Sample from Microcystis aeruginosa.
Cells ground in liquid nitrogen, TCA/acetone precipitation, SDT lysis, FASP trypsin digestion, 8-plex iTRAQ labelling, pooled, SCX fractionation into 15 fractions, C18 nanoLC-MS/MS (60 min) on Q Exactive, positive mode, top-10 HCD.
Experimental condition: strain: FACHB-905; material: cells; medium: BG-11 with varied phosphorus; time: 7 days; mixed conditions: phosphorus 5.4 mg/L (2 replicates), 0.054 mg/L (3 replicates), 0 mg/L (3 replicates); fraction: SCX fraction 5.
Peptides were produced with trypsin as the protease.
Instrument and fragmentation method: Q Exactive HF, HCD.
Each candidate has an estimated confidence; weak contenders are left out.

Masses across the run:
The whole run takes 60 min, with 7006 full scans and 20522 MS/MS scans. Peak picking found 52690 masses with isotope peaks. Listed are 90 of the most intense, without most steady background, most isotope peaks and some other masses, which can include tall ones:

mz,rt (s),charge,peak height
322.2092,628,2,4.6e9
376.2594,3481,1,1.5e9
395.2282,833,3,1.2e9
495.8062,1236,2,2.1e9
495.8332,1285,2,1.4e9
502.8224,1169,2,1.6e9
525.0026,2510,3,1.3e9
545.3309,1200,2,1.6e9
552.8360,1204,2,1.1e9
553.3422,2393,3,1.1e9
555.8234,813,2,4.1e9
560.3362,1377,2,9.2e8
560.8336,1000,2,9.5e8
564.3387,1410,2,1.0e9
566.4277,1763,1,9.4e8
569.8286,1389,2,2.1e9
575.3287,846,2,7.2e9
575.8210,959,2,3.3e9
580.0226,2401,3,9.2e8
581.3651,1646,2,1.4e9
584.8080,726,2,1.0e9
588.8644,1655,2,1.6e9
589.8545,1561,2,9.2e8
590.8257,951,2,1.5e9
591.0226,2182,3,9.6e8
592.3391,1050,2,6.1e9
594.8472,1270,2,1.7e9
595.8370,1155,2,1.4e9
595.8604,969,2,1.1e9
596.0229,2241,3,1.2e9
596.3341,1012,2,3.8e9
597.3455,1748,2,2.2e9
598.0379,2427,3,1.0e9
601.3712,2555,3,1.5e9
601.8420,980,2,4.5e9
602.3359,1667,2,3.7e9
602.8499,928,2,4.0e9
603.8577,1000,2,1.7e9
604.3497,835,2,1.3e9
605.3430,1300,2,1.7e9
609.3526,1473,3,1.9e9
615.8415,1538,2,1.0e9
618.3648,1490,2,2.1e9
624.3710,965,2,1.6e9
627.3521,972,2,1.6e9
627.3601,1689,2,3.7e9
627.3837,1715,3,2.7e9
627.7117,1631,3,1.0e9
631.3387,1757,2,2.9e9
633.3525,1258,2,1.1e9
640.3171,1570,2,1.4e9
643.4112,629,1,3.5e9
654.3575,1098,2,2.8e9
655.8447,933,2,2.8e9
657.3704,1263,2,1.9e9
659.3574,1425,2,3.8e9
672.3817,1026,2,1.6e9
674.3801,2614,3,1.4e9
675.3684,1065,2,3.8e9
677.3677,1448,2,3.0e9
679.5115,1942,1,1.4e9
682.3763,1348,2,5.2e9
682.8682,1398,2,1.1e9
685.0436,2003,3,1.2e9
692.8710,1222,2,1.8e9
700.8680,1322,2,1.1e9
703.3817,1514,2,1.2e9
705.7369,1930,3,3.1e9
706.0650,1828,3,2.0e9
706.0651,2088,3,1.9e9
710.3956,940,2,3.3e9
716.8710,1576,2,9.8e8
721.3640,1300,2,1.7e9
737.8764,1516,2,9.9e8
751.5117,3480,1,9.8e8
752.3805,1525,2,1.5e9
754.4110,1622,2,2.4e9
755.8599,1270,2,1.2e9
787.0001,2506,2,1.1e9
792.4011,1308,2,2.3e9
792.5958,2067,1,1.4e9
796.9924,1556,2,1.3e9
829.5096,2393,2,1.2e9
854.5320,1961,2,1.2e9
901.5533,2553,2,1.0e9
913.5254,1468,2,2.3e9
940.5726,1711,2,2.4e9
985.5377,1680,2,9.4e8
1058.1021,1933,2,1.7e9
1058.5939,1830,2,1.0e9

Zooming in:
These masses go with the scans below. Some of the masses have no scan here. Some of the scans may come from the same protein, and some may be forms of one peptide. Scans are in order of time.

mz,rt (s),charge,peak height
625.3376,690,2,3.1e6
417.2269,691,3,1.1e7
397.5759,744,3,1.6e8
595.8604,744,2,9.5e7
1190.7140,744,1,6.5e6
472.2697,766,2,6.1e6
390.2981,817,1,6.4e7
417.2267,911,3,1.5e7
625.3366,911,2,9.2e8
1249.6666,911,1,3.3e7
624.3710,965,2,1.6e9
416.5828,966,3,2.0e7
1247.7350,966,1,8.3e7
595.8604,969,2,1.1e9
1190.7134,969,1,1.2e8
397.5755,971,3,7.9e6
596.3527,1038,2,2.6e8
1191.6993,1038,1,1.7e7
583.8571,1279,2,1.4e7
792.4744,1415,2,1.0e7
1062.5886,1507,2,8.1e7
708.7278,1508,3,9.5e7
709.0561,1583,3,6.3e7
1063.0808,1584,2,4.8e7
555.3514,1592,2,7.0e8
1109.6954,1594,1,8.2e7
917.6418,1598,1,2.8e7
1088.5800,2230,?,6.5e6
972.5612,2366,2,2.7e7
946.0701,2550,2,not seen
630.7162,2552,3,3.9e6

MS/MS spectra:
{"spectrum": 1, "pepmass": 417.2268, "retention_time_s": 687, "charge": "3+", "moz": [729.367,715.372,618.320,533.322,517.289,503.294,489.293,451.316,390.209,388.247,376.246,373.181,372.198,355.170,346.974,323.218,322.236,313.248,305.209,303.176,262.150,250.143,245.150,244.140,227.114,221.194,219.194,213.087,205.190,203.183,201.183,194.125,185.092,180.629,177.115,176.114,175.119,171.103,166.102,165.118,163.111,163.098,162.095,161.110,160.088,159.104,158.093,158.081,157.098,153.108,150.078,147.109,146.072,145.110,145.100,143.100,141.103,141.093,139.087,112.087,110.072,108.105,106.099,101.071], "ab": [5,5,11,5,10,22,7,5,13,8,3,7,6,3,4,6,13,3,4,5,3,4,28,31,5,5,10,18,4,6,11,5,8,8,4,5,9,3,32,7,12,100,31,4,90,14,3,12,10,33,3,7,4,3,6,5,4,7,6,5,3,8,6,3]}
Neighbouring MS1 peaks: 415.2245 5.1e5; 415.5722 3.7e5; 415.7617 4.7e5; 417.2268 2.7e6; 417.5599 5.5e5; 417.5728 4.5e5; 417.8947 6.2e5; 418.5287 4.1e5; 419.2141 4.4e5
Peptide candidates:
  [iTRAQ8plex]-TEPDIQSR: 0.99
Source protein: Phycobiliprotein ApcE (apcE, B0JW16)
Interpreted peaks: imm Q 101.071 | imm R-NH3 112.087 | y1-NH3 158.093 | y1 175.119 | y2-H2O 244.140 | y2 262.150 | y3-H2O 372.198 | y3-NH3 373.181 | y3 390.209 | y4 503.294 | b2-H2O 517.289 | y5 618.320 | y6 715.372 | b4-H2O 729.367

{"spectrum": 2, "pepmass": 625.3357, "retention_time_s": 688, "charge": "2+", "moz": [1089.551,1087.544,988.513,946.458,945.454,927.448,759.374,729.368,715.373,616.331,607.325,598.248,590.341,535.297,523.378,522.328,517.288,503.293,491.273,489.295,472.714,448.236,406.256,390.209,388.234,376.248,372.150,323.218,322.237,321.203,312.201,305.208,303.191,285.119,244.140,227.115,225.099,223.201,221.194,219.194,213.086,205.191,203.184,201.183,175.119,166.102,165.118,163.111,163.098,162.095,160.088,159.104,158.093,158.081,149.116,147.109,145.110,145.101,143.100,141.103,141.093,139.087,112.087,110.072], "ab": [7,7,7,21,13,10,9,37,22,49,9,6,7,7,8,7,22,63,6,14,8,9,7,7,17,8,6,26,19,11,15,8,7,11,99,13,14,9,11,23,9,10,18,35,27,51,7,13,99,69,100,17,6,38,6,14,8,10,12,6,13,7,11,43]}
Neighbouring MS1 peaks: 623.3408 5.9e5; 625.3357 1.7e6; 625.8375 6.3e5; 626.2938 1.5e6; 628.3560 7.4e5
The same neutral mass as scan 1, in a different charge state and at about the same time. The peaks in common include scan 1's y1, y3, y4 and y6.
Peptide candidates:
  [iTRAQ8plex]-TEPDIQSR: 0.99
Source protein: Phycobiliprotein ApcE (apcE, B0JW16)
Interpreted peaks: imm R-NH3 112.087 | y1-NH3 158.093 | y1 175.119 | y2-H2O 244.140 | y3 390.209 | b1 406.256 | y4 503.293 | b2-H2O 517.288 | b2 535.297 | parent-H2O++ 616.331 | y6 715.373 | b4-H2O 729.368

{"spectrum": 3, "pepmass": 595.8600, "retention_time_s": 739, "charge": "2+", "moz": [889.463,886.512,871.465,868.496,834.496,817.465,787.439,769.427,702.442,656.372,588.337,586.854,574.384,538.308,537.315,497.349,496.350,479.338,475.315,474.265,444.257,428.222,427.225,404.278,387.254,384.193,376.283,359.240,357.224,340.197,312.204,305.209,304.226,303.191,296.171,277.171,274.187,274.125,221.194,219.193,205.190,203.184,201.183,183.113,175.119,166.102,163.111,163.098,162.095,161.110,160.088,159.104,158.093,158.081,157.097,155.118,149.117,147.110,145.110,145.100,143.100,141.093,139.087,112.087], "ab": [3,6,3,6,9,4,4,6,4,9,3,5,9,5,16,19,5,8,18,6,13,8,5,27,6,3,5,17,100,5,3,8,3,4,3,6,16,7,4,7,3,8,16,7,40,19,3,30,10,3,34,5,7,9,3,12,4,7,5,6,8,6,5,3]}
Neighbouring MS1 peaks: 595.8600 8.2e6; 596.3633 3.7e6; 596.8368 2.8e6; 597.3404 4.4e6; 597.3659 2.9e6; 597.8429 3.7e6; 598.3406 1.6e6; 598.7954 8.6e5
Peptide candidates:
  [iTRAQ8plex]-VAVQNTVR: 0.99
Source protein: Phycobiliprotein ApcE (apcE, B0JW16)
Interpreted peaks: imm R-NH3 112.087 | y1-NH3 158.093 | y1 175.119 | y2 274.187 | cleaved tag 305.209 | y3-H2O 357.224 | a1 376.283 | b1 404.278 | b2 475.315 | b3 574.384 | parent-H2O++ 586.854 | b4 702.442 | y7-H2O 769.427 | y7 787.439

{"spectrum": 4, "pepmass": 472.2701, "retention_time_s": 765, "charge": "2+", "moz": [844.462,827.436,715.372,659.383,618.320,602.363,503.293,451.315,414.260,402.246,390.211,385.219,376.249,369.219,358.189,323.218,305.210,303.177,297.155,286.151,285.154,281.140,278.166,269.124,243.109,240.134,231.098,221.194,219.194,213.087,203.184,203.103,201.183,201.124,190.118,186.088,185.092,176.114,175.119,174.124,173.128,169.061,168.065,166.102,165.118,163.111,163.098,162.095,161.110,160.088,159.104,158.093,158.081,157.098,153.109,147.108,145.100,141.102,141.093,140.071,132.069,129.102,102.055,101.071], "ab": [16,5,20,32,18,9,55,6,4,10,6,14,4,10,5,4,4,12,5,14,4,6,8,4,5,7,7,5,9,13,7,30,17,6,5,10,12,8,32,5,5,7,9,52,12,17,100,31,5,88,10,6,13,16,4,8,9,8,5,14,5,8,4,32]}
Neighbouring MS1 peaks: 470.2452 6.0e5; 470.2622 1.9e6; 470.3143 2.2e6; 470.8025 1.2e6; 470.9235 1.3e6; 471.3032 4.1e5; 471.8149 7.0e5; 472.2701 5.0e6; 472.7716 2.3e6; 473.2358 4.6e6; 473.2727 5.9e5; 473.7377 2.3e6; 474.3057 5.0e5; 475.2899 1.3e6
Peptide candidates:
  VGQGVTVQR: 0.99
Source protein: Phycobiliprotein ApcE (apcE, B0JW16)
Interpreted peaks: imm Q 101.071 | a2 129.102 | b2 157.098 | y1-NH3 158.093 | y1 175.119 | int(GQG) 243.109 | b3 285.154 | y2-NH3 286.151 | y2 303.177 | y3-NH3 385.219 | y3 402.246 | y4 503.293 | y5 602.363 | y6 659.383 | y8-NH3 827.436 | y8 844.462

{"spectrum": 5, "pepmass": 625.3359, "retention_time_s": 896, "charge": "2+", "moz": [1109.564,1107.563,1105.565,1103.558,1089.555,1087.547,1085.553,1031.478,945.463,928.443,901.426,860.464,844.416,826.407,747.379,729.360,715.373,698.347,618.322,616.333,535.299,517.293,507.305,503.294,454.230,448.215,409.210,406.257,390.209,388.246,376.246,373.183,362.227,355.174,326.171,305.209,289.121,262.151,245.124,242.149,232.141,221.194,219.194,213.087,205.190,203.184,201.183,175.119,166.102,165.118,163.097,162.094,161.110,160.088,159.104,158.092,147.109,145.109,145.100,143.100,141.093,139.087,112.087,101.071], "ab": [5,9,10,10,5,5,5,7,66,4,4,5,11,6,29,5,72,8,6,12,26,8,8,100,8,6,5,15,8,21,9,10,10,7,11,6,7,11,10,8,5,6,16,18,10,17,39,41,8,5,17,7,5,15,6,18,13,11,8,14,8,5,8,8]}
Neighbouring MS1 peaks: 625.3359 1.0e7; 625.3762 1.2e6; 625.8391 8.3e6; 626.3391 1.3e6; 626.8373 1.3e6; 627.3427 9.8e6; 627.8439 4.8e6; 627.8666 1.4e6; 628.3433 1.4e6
The same precursor as scan 2, but 3 min later. Shared peaks include scan 2's b1, b2, y1, y3, y4 and y6.
Peptide candidates:
  [iTRAQ8plex]-TEPDIQSR: 0.99
Source protein: Phycobiliprotein ApcE (apcE, B0JW16)
Interpreted peaks: imm Q 101.071 | imm R-NH3 112.087 | y1-NH3 158.092 | y1 175.119 | int(PD) 213.087 | int(IQ) 242.149 | y2-NH3 245.124 | y2 262.151 | int(PDI) 326.171 | y3-NH3 373.183 | y3 390.209 | b1 406.257 | int(PDIQ) 454.230 | y4 503.294 | a2 507.305 | b2-H2O 517.293 | b2 535.299 | parent-H2O++ 616.333 | y5 618.322 | y6-NH3 698.347 | y6 715.373 | b4 747.379 | y7-H2O 826.407 | y7 844.416 | b5 860.464

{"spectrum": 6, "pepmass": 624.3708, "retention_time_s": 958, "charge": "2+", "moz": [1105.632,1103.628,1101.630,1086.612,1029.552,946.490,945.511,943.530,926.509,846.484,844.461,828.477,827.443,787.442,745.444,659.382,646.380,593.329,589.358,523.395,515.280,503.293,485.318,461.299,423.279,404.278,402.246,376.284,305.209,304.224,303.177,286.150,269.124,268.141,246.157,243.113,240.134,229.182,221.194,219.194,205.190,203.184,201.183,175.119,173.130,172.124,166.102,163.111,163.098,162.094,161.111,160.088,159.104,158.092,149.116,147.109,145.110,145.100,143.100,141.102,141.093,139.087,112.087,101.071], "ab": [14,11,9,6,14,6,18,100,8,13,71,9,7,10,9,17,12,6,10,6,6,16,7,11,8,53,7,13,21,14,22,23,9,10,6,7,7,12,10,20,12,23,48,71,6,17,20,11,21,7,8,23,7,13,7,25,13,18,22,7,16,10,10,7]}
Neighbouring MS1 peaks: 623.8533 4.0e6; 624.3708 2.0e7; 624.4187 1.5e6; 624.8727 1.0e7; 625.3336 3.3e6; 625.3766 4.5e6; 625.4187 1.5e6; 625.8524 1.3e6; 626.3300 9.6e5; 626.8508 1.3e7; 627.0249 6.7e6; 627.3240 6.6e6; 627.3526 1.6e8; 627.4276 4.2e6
Compared with scan 4, this peptide measures about 304.20 Da heavier. Recurring here: that scan's y1, y2, y3, y4, y6 and y8. Moved by the same mass: that scan's b2 to 461.299, b3 to 589.358.
Peptide candidates:
  [iTRAQ8plex]-VGQGVTVQR: 0.99
Source protein: Phycobiliprotein ApcE (apcE, B0JW16)
Interpreted peaks: imm Q 101.071 | imm R-NH3 112.087 | y1-NH3 158.092 | y1 175.119 | y2-NH3 286.150 | y2 303.177 | cleaved tag 305.209 | a1 376.284 | y3 402.246 | b1 404.278 | b2 461.299 | y4 503.293 | b3 589.358 | b4 646.380 | y6 659.382 | b5 745.444 | y7 787.442 | y8-NH3 827.443 | b6-H2O 828.477 | y8 844.461 | b6 846.484

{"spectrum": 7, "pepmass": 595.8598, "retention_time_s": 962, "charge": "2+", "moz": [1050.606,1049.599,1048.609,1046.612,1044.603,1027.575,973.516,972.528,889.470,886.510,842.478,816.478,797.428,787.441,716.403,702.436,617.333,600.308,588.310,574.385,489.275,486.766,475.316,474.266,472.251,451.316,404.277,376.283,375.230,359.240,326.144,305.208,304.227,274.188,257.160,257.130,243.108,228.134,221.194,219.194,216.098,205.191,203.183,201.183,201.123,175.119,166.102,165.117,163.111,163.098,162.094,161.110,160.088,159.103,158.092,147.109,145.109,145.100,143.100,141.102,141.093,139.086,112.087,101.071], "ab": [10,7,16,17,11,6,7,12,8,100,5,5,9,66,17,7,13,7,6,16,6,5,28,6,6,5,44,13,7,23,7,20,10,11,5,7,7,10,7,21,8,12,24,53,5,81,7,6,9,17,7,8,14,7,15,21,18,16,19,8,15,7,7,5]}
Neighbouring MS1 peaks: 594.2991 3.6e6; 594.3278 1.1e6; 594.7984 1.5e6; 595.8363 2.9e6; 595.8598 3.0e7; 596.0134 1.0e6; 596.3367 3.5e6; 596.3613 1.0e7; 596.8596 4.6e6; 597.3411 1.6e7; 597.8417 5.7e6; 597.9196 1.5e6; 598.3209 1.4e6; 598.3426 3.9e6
The same precursor as scan 3, but 4 min later. The peaks in common include that scan's b1, b2, b3, b4, y1, y2 and y7.
Peptide candidates:
  [iTRAQ8plex]-VAVQNTVR: 0.99
Source protein: Phycobiliprotein ApcE (apcE, B0JW16)
Interpreted peaks: imm Q 101.071 | imm R-NH3 112.087 | y1-NH3 158.092 | y1 175.119 | y2-NH3 257.160 | y2 274.188 | y3 375.230 | a1 376.283 | b1 404.277 | y4-NH3 472.251 | b2 475.316 | y4 489.275 | b3 574.385 | y5-NH3 600.308 | y5 617.333 | b4 702.436 | y6 716.403 | y7 787.441 | b5 816.478

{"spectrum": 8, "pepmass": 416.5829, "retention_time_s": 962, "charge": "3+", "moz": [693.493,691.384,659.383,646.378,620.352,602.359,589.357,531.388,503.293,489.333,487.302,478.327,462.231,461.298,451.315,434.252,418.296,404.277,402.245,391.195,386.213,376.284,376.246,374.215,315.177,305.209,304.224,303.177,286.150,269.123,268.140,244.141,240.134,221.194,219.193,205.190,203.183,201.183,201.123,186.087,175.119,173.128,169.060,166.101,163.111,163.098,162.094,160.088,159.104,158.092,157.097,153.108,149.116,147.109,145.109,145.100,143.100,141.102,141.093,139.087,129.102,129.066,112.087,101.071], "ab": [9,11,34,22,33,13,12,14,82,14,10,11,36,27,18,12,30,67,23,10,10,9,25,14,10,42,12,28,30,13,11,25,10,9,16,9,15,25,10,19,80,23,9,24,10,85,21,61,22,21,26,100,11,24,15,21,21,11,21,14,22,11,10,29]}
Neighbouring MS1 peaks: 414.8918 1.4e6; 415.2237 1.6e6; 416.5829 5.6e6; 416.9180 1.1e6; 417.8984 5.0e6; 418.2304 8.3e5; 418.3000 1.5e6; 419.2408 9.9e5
The same neutral mass as scan 6, in a different charge state and at about the same time. Shared peaks include that scan's b2, b3, b4, y1, y2, y3, y4 and y6.
Peptide candidates:
  [iTRAQ8plex]-VGQGVTVQR: 0.99
Source protein: Phycobiliprotein ApcE (apcE, B0JW16)
Interpreted peaks: imm Q 101.071 | imm R-NH3 112.087 | y1-NH3 158.092 | y1 175.119 | y2-NH3 286.150 | y2 303.177 | cleaved tag 305.209 | a1 376.284 | y3 402.245 | b1 404.277 | b2 461.298 | y4 503.293 | b3 589.357 | y5 602.359 | b4 646.378 | y6 659.383

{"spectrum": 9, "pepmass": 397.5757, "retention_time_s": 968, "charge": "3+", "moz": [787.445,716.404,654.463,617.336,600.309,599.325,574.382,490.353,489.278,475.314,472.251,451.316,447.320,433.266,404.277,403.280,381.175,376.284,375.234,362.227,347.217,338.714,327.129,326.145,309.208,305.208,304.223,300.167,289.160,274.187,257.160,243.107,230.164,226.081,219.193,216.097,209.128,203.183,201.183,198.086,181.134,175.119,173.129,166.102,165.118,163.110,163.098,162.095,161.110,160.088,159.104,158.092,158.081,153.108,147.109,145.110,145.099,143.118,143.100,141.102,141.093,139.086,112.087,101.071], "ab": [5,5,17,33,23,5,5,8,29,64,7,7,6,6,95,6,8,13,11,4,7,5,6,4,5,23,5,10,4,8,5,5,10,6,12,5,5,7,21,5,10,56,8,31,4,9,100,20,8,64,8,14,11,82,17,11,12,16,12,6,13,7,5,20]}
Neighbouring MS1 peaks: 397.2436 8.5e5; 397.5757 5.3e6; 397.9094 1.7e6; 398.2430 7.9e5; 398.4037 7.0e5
Same neutral mass as scan 3, at another charge, but 4 min later. Recurring here: that scan's b1, b2, b3, y1, y2 and y7.
Peptide candidates:
  [iTRAQ8plex]-VAVQNTVR: 0.99
Source protein: Phycobiliprotein ApcE (apcE, B0JW16)
Interpreted peaks: imm Q 101.071 | imm R-NH3 112.087 | y1-NH3 158.092 | y1 175.119 | y2-NH3 257.160 | y2 274.187 | y5-H2O++ 300.167 | y3 375.234 | a1 376.284 | b1 404.277 | a2 447.320 | y4-NH3 472.251 | b2 475.314 | y4 489.278 | b3 574.382 | y5-H2O 599.325 | y5-NH3 600.309 | y5 617.336 | y6 716.404 | y7 787.445

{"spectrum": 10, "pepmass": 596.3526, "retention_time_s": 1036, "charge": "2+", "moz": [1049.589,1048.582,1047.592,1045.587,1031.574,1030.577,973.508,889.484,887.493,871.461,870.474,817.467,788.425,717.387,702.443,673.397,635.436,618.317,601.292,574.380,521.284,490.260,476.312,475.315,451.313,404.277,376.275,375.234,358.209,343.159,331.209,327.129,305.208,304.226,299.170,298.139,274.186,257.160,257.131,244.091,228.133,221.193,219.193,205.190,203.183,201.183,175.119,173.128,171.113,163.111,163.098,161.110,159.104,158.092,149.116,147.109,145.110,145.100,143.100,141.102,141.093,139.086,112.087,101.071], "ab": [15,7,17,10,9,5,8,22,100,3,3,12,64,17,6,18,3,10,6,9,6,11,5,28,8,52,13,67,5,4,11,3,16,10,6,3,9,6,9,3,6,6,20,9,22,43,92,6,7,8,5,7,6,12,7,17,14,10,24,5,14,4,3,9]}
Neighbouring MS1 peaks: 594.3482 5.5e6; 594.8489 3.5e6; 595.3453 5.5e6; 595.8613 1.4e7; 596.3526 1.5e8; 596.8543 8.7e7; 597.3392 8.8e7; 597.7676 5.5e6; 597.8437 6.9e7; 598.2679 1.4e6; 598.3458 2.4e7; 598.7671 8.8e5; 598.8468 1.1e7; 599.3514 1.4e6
Compared with scan 3, the neutral mass is about 0.99 Da heavier. Recurring here: scan 3's b1, b2, b3, b4, y1 and y2. Shifted by that mass: scan 3's y7 to 788.425.
Peptide candidates:
  [iTRAQ8plex]-VAVQN[Deamidated]TVR: 0.99
Source protein: Phycobiliprotein ApcE (apcE, B0JW16)
Interpreted peaks: imm Q 101.071 | imm R-NH3 112.087 | y1-NH3 158.092 | int(AV) 171.113 | y1 175.119 | int(VQ) 228.133 | int(QN[Deamidated]) 244.091 | y2-NH3 257.160 | y2 274.186 | int(AVQ) 299.170 | cleaved tag 305.208 | int(VQN[Deamidated]) 343.159 | y3-NH3 358.209 | y3 375.234 | b1 404.277 | b2 475.315 | y4 490.260 | b3 574.380 | y5-NH3 601.292 | y5 618.317 | b4 702.443 | y6 717.387 | y7 788.425 | b5 817.467

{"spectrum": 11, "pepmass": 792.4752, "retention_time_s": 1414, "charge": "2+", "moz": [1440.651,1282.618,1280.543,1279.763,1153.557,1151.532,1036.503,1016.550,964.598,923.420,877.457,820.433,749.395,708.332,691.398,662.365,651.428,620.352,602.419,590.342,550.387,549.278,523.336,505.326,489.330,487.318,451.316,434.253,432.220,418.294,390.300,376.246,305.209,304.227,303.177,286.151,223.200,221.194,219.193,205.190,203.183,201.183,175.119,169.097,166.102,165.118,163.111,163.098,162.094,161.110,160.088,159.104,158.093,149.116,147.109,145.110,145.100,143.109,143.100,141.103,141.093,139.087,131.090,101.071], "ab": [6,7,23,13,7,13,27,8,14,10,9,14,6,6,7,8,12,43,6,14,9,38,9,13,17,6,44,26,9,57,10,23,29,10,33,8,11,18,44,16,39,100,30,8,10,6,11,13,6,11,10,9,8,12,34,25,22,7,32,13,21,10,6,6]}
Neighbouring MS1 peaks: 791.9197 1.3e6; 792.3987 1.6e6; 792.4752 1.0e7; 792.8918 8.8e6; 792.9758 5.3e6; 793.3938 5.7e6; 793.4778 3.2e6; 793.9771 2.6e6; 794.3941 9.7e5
Peptide candidates:
  [iTRAQ8plex]-LSN[Deamidated]AEITVK[iTRAQ8plex]: 0.99
Source protein: Phycobiliprotein ApcE (apcE, B0JW16)
Interpreted peaks: cleaved tag 305.209 | a1 390.300 | b1 418.294 | y1 451.316 | b2-H2O 487.318 | b2 505.326 | y2 550.387 | b3 620.352 | y3 651.428 | b4 691.398 | b5 820.433 | y6 964.598 | b7-H2O 1016.550

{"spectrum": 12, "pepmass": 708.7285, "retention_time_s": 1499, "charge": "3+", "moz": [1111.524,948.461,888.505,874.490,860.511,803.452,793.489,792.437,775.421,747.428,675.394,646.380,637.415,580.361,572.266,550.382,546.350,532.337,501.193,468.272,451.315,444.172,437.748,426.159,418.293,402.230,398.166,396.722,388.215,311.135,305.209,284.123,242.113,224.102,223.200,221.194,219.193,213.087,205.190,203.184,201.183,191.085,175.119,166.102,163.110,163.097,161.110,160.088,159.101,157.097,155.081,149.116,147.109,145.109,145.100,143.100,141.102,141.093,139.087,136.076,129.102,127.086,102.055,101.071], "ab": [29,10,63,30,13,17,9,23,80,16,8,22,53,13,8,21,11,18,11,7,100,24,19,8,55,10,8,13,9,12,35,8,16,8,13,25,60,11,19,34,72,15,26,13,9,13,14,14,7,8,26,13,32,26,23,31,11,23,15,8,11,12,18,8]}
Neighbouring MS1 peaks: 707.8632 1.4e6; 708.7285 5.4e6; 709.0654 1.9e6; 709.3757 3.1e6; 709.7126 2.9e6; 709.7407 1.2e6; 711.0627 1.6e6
Peptide candidates:
  [iTRAQ8plex]-LNNELPGSSN[Deamidated]GVSVK[iTRAQ8plex]: 0.85
Source protein: Phycobiliprotein ApcE (apcE, B0JW16)
Interpreted peaks: imm E 102.055 | int(PGS-H2O) 224.102 | int(PGS) 242.113 | cleaved tag 305.209 | b1 418.293 | int(PGSSN[Deamidated]) 444.172 | y1 451.315 | int(PGSSN[Deamidated]G) 501.193 | b2 532.337 | y2 550.382 | y3 637.415 | b3 646.380 | a4 747.428 | b4 775.421 | a5 860.511 | b5 888.505

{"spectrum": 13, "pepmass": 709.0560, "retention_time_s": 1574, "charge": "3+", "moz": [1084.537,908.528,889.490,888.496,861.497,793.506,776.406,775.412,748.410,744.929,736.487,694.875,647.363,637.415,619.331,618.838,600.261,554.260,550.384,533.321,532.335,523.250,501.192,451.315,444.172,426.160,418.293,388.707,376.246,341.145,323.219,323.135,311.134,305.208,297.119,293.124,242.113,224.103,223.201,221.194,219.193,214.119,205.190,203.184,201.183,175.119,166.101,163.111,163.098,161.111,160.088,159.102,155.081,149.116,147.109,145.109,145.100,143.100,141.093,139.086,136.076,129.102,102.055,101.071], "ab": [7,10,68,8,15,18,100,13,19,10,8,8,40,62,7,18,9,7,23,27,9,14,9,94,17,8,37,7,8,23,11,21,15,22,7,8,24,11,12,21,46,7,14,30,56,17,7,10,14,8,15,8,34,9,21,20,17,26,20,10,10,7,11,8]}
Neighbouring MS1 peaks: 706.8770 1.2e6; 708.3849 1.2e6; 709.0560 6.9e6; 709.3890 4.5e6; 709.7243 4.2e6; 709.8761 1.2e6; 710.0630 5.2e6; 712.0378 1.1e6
Compared with scan 12, this peptide measures about 0.98 Da heavier. Recurring here: that scan's b1, y1, y2 and y3. Moved by the same mass: that scan's b2 to 533.321, b3 to 647.363, b4 to 776.406, b5 to 889.490.
Peptide candidates:
  [iTRAQ8plex]-LN[Deamidated]NELPGSSN[Deamidated]GVSVK[iTRAQ8plex]: 0.60
  [iTRAQ8plex]-LNN[Deamidated]ELPGSSN[Deamidated]GVSVK[iTRAQ8plex]: 0.40
Source protein: Phycobiliprotein ApcE (apcE, B0JW16)
Interpreted peaks (best match): imm E 102.055 | int(PGS-H2O) 224.103 | int(PGS) 242.113 | cleaved tag 305.208 | b1 418.293 | int(PGSSN[Deamidated]) 444.172 | y1 451.315 | int(PGSSN[Deamidated]G) 501.192 | b2 533.321 | y2 550.384 | y10++ 618.838 | y3 637.415 | b3 647.363 | y4 736.487 | a4 748.410 | b4 776.406 | y5 793.506 | a5 861.497 | b5 889.490 | y6 908.528

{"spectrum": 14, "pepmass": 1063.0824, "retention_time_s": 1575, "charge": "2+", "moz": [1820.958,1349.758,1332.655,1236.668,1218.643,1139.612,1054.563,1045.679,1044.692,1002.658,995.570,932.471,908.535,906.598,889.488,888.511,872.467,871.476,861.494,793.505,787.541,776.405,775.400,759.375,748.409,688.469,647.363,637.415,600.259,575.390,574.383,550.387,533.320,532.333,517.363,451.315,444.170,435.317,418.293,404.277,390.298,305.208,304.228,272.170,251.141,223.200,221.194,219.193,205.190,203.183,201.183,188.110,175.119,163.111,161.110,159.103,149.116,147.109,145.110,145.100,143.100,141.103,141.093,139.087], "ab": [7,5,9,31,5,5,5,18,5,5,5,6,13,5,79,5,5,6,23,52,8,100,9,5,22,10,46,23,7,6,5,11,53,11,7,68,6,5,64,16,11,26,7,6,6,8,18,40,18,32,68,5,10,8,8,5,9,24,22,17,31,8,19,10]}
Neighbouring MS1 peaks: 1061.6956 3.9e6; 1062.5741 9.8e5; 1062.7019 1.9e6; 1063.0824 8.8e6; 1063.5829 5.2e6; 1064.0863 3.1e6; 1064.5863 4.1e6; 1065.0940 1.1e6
Against scan 12, the neutral mass is about 0.99 Da heavier. Shared peaks include scan 12's b1, y1, y2 and y3. Moved by the same mass: scan 12's b2 to 533.320, b3 to 647.363, b4 to 776.405, b5 to 889.488.
Peptide candidates:
  [iTRAQ8plex]-LN[Deamidated]NELPGSSN[Deamidated]GVSVK[iTRAQ8plex]: 0.90
  [iTRAQ8plex]-LNN[Deamidated]ELPGSSN[Deamidated]GVSVK[iTRAQ8plex]: 0.10
Source protein: Phycobiliprotein ApcE (apcE, B0JW16)
Interpreted peaks (best match): a1 390.298 | b1 418.293 | int(PGSSN[Deamidated]) 444.170 | y1 451.315 | b2 533.320 | y2 550.387 | y3 637.415 | b3 647.363 | a4 748.409 | b4-NH3 759.375 | b4 776.405 | y5 793.505 | a5 861.494 | b5-H2O 871.476 | b5-NH3 872.467 | b5 889.488 | y6 908.535 | y7 995.570 | parent-NH3++ 1054.563 | y9 1139.612 | y10-H2O 1218.643 | y10 1236.668 | b10 1332.655 | y11 1349.758

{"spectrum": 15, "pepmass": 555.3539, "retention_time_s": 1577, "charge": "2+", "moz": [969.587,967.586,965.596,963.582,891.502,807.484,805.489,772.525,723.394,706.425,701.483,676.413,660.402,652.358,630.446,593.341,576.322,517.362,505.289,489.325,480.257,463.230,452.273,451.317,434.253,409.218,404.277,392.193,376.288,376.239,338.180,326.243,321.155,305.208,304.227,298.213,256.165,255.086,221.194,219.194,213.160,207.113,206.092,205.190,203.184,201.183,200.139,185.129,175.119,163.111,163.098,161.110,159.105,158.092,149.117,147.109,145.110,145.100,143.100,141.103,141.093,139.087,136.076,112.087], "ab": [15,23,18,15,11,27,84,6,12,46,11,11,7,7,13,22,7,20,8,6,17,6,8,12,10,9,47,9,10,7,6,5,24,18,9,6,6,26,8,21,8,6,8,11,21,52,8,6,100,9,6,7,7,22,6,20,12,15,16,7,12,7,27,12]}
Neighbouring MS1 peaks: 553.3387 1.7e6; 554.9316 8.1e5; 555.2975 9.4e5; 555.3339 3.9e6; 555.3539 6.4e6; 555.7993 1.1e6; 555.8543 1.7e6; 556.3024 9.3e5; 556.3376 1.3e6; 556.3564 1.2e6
Peptide candidates:
  [iTRAQ8plex]-VILAAYR: 0.99
Source protein: Phycobiliprotein ApcE (apcE, B0JW16)
Interpreted peaks: imm R-NH3 112.087 | imm Y 136.076 | y1-NH3 158.092 | y1 175.119 | int(LAA) 256.165 | int(ILA) 298.213 | y2-NH3 321.155 | y2 338.180 | a1 376.288 | y3-NH3 392.193 | b1 404.277 | y3 409.218 | y4-NH3 463.230 | y4 480.257 | b2 517.362 | y5-NH3 576.322 | y5 593.341 | b3 630.446 | b4 701.483 | y6 706.425 | b5 772.525

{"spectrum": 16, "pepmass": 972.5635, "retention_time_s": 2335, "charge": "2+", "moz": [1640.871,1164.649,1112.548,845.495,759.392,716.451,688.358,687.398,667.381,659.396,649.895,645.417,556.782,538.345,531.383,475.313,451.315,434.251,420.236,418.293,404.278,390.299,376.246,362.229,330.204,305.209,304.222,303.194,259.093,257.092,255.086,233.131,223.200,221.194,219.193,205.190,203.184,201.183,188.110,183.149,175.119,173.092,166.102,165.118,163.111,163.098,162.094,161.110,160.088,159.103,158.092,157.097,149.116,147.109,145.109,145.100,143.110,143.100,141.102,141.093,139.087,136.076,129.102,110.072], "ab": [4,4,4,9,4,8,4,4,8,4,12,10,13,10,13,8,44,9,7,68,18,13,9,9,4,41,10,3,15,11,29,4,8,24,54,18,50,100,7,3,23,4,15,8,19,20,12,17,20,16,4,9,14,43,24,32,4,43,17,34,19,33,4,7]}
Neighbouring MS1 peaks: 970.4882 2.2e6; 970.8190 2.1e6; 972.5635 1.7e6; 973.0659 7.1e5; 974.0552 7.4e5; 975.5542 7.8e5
Peptide candidates:
  [iTRAQ8plex]-IINAEFTALESK[iTRAQ8plex]: 0.99
Source protein: Phycobiliprotein ApcE (apcE, B0JW16)
Interpreted peaks: cleaved tag 305.209 | a1 390.299 | b1 418.293 | y1 451.315 | b2 531.383 | y2 538.345 | b3 645.417 | y3 667.381 | b4 716.451 | b5 845.495 | b8 1164.649

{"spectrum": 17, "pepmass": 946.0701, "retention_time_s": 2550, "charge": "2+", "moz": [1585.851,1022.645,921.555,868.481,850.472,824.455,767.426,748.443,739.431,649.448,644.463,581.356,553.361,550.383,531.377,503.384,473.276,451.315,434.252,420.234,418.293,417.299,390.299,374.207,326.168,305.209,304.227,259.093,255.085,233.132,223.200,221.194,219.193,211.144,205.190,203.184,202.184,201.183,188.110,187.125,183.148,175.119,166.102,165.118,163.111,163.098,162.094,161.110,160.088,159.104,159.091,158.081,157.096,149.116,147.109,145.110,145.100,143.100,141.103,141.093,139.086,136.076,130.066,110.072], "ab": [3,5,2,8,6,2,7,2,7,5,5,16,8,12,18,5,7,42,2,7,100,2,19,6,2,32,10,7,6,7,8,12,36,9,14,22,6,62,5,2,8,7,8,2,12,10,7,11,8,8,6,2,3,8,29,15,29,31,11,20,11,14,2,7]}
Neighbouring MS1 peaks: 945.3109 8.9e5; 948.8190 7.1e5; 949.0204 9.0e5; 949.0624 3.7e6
Peptide candidates:
  [iTRAQ8plex]-IYWTPLYVVK[iTRAQ8plex] picked at isotope +1: 0.99
Source protein: Phycobiliprotein ApcE (apcE, B0JW16)
Interpreted peaks: imm Y 136.076 | imm W 159.091 | cleaved tag 305.209 | int(PLY) 374.207 | a1 390.299 | b1 418.293 | y1 451.315 | y2 550.383 | a2 553.361 | b2 581.356 | y3 649.448 | a3 739.431 | b3 767.426 | b4-H2O 850.472 | b4 868.481 | y6 1022.645

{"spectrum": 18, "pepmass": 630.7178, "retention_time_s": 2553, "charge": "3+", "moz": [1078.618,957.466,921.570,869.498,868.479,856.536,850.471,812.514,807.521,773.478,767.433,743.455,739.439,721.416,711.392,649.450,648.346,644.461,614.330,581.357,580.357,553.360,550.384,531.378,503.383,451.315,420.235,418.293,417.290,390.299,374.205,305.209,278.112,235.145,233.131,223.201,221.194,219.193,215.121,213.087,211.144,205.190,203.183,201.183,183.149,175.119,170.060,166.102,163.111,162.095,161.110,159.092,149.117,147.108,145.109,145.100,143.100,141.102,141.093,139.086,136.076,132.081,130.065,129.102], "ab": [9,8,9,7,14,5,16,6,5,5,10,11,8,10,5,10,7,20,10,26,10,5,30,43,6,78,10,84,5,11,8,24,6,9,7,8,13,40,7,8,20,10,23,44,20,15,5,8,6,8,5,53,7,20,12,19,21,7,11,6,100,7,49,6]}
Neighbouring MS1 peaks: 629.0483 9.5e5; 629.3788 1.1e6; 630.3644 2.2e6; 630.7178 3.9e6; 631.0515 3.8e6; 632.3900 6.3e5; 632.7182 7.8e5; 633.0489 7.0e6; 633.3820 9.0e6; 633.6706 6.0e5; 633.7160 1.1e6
Peptide candidates:
  [iTRAQ8plex]-IYWTPLYVVK[iTRAQ8plex]: 0.99
Source protein: Phycobiliprotein ApcE (apcE, B0JW16)
Interpreted peaks: imm Y 136.076 | imm W 159.092 | int(PL-CO) 183.149 | int(PL) 211.144 | cleaved tag 305.209 | int(PLY) 374.205 | a1 390.299 | b1 418.293 | y1 451.315 | y2 550.384 | a2 553.360 | b2 581.357 | y3 649.450 | a3 739.439 | b3 767.433 | y4 812.514 | b4-H2O 850.471 | b4 868.479 | b6 1078.618
Probably co-isolated: [iTRAQ8plex]-LLLYNAWEMK[iTRAQ8plex] (3+, m/z 630.36): b2 531.378 | b3 644.461 | y3 711.392 | b4 807.521 | b5 921.570

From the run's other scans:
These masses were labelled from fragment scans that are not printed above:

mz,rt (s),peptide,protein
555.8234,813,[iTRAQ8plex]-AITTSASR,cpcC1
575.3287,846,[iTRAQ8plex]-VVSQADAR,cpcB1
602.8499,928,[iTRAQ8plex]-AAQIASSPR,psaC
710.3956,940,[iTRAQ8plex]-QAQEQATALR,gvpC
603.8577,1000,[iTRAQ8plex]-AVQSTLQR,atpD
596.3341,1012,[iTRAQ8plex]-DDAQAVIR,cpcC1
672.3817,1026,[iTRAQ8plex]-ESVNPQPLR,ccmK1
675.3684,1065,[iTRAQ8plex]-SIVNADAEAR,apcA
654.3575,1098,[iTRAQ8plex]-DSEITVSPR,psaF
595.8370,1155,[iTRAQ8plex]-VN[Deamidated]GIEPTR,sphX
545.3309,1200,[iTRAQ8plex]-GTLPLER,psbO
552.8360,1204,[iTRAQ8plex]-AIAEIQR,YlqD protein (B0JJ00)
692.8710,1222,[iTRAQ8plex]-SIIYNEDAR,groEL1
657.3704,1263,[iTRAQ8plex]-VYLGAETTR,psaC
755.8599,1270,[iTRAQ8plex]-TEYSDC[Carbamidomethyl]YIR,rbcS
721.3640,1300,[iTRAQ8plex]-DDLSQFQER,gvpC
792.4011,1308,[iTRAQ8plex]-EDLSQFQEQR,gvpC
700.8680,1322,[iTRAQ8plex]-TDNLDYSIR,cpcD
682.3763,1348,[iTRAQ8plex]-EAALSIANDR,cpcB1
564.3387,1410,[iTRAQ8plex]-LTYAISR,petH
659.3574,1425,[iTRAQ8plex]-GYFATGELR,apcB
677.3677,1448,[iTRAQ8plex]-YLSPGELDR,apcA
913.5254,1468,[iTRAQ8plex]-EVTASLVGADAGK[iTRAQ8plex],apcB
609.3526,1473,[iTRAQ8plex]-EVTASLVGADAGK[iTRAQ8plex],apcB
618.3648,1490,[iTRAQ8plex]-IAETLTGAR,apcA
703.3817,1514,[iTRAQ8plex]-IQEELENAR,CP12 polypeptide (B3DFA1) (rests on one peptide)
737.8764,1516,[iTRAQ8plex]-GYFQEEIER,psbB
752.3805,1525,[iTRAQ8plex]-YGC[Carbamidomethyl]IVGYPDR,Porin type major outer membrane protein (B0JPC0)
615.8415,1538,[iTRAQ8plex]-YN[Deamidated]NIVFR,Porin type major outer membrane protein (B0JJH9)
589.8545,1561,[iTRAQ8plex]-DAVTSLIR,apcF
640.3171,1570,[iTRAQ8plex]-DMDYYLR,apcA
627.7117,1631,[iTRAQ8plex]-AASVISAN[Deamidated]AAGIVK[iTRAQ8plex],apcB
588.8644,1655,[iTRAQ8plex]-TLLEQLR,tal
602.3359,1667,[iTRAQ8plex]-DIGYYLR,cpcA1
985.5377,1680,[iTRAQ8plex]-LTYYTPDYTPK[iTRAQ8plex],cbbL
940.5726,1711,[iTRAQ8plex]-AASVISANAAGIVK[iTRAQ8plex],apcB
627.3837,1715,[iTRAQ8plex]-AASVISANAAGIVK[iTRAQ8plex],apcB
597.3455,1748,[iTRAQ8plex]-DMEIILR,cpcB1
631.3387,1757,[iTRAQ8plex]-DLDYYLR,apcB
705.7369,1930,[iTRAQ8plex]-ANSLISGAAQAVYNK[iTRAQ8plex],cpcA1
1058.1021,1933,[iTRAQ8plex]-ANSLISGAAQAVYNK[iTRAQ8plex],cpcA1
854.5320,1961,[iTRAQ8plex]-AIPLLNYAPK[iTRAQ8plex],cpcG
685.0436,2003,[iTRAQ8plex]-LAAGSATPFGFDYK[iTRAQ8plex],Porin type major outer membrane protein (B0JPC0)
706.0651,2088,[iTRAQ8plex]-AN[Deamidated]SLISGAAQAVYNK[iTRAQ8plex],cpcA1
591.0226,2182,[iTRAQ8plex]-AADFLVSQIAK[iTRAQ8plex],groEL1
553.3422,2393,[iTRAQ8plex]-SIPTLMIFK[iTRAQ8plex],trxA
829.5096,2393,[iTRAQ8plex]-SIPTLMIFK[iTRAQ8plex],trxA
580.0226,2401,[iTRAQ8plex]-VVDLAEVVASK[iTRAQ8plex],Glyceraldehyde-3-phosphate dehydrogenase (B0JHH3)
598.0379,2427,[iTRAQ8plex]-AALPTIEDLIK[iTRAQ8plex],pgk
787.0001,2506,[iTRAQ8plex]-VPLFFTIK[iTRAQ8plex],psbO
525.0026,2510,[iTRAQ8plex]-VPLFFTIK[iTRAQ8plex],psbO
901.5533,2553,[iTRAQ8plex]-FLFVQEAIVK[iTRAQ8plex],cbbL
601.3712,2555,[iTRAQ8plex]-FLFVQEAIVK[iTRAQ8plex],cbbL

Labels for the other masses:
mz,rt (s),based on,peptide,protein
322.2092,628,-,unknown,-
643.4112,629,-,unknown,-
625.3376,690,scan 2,[iTRAQ8plex]-TEPDIQSR,apcE
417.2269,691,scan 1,[iTRAQ8plex]-TEPDIQSR,apcE
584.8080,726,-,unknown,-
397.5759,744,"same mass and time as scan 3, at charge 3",[iTRAQ8plex]-VAVQNTVR,apcE
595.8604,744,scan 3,[iTRAQ8plex]-VAVQNTVR,apcE
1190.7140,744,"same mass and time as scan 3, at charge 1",[iTRAQ8plex]-VAVQNTVR,apcE
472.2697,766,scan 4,VGQGVTVQR,apcE
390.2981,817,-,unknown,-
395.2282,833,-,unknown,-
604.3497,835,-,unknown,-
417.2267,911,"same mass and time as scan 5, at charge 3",[iTRAQ8plex]-TEPDIQSR,apcE
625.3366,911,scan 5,[iTRAQ8plex]-TEPDIQSR,apcE
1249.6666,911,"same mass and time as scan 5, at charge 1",[iTRAQ8plex]-TEPDIQSR,apcE
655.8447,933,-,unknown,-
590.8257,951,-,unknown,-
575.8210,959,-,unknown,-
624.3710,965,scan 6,[iTRAQ8plex]-VGQGVTVQR,apcE
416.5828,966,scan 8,[iTRAQ8plex]-VGQGVTVQR,apcE
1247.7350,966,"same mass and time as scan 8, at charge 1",[iTRAQ8plex]-VGQGVTVQR,apcE
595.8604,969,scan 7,[iTRAQ8plex]-VAVQNTVR,apcE
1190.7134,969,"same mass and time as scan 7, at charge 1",[iTRAQ8plex]-VAVQNTVR,apcE
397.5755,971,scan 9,[iTRAQ8plex]-VAVQNTVR,apcE
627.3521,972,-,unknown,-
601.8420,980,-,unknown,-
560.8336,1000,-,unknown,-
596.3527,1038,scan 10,[iTRAQ8plex]-VAVQN[Deamidated]TVR,apcE
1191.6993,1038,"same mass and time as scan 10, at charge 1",[iTRAQ8plex]-VAVQN[Deamidated]TVR,apcE
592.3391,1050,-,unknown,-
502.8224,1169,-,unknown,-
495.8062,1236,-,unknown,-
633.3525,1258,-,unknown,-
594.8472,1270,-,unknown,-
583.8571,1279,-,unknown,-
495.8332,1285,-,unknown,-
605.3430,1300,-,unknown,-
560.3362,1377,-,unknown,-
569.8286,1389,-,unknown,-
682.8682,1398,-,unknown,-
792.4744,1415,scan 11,[iTRAQ8plex]-LSN[Deamidated]AEITVK[iTRAQ8plex],apcE
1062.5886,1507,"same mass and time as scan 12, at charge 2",[iTRAQ8plex]-LNNELPGSSN[Deamidated]GVSVK[iTRAQ8plex],apcE
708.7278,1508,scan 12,[iTRAQ8plex]-LNNELPGSSN[Deamidated]GVSVK[iTRAQ8plex],apcE
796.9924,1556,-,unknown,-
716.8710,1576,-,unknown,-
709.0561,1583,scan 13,[iTRAQ8plex]-LN[Deamidated]NELPGSSN[Deamidated]GVSVK[iTRAQ8plex] (site uncertain),apcE
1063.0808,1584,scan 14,[iTRAQ8plex]-LN[Deamidated]NELPGSSN[Deamidated]GVSVK[iTRAQ8plex] (site uncertain),apcE
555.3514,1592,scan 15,[iTRAQ8plex]-VILAAYR,apcE
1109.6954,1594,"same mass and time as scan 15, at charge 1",[iTRAQ8plex]-VILAAYR,apcE
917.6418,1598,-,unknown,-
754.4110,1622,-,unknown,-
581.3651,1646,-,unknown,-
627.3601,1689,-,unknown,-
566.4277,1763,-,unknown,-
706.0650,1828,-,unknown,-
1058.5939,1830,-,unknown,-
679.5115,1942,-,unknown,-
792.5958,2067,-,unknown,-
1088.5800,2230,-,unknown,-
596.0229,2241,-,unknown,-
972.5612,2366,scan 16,[iTRAQ8plex]-IINAEFTALESK[iTRAQ8plex],apcE
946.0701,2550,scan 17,[iTRAQ8plex]-IYWTPLYVVK[iTRAQ8plex] picked at isotope +1,apcE
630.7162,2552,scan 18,[iTRAQ8plex]-IYWTPLYVVK[iTRAQ8plex],apcE
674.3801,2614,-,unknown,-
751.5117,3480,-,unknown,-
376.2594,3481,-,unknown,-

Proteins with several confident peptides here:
- Scans 1, 2, 3, 4, 5, 6, 7, 8, 9, 10, 11, 12, 13, 14, 15, 16, 17 and 18: 8 peptides of Phycobiliprotein ApcE (apcE, B0JW16). These scans cover residues 523-537, 546-552, 595-604, 707-723, 738-745 and 760-780 of its 901 residues.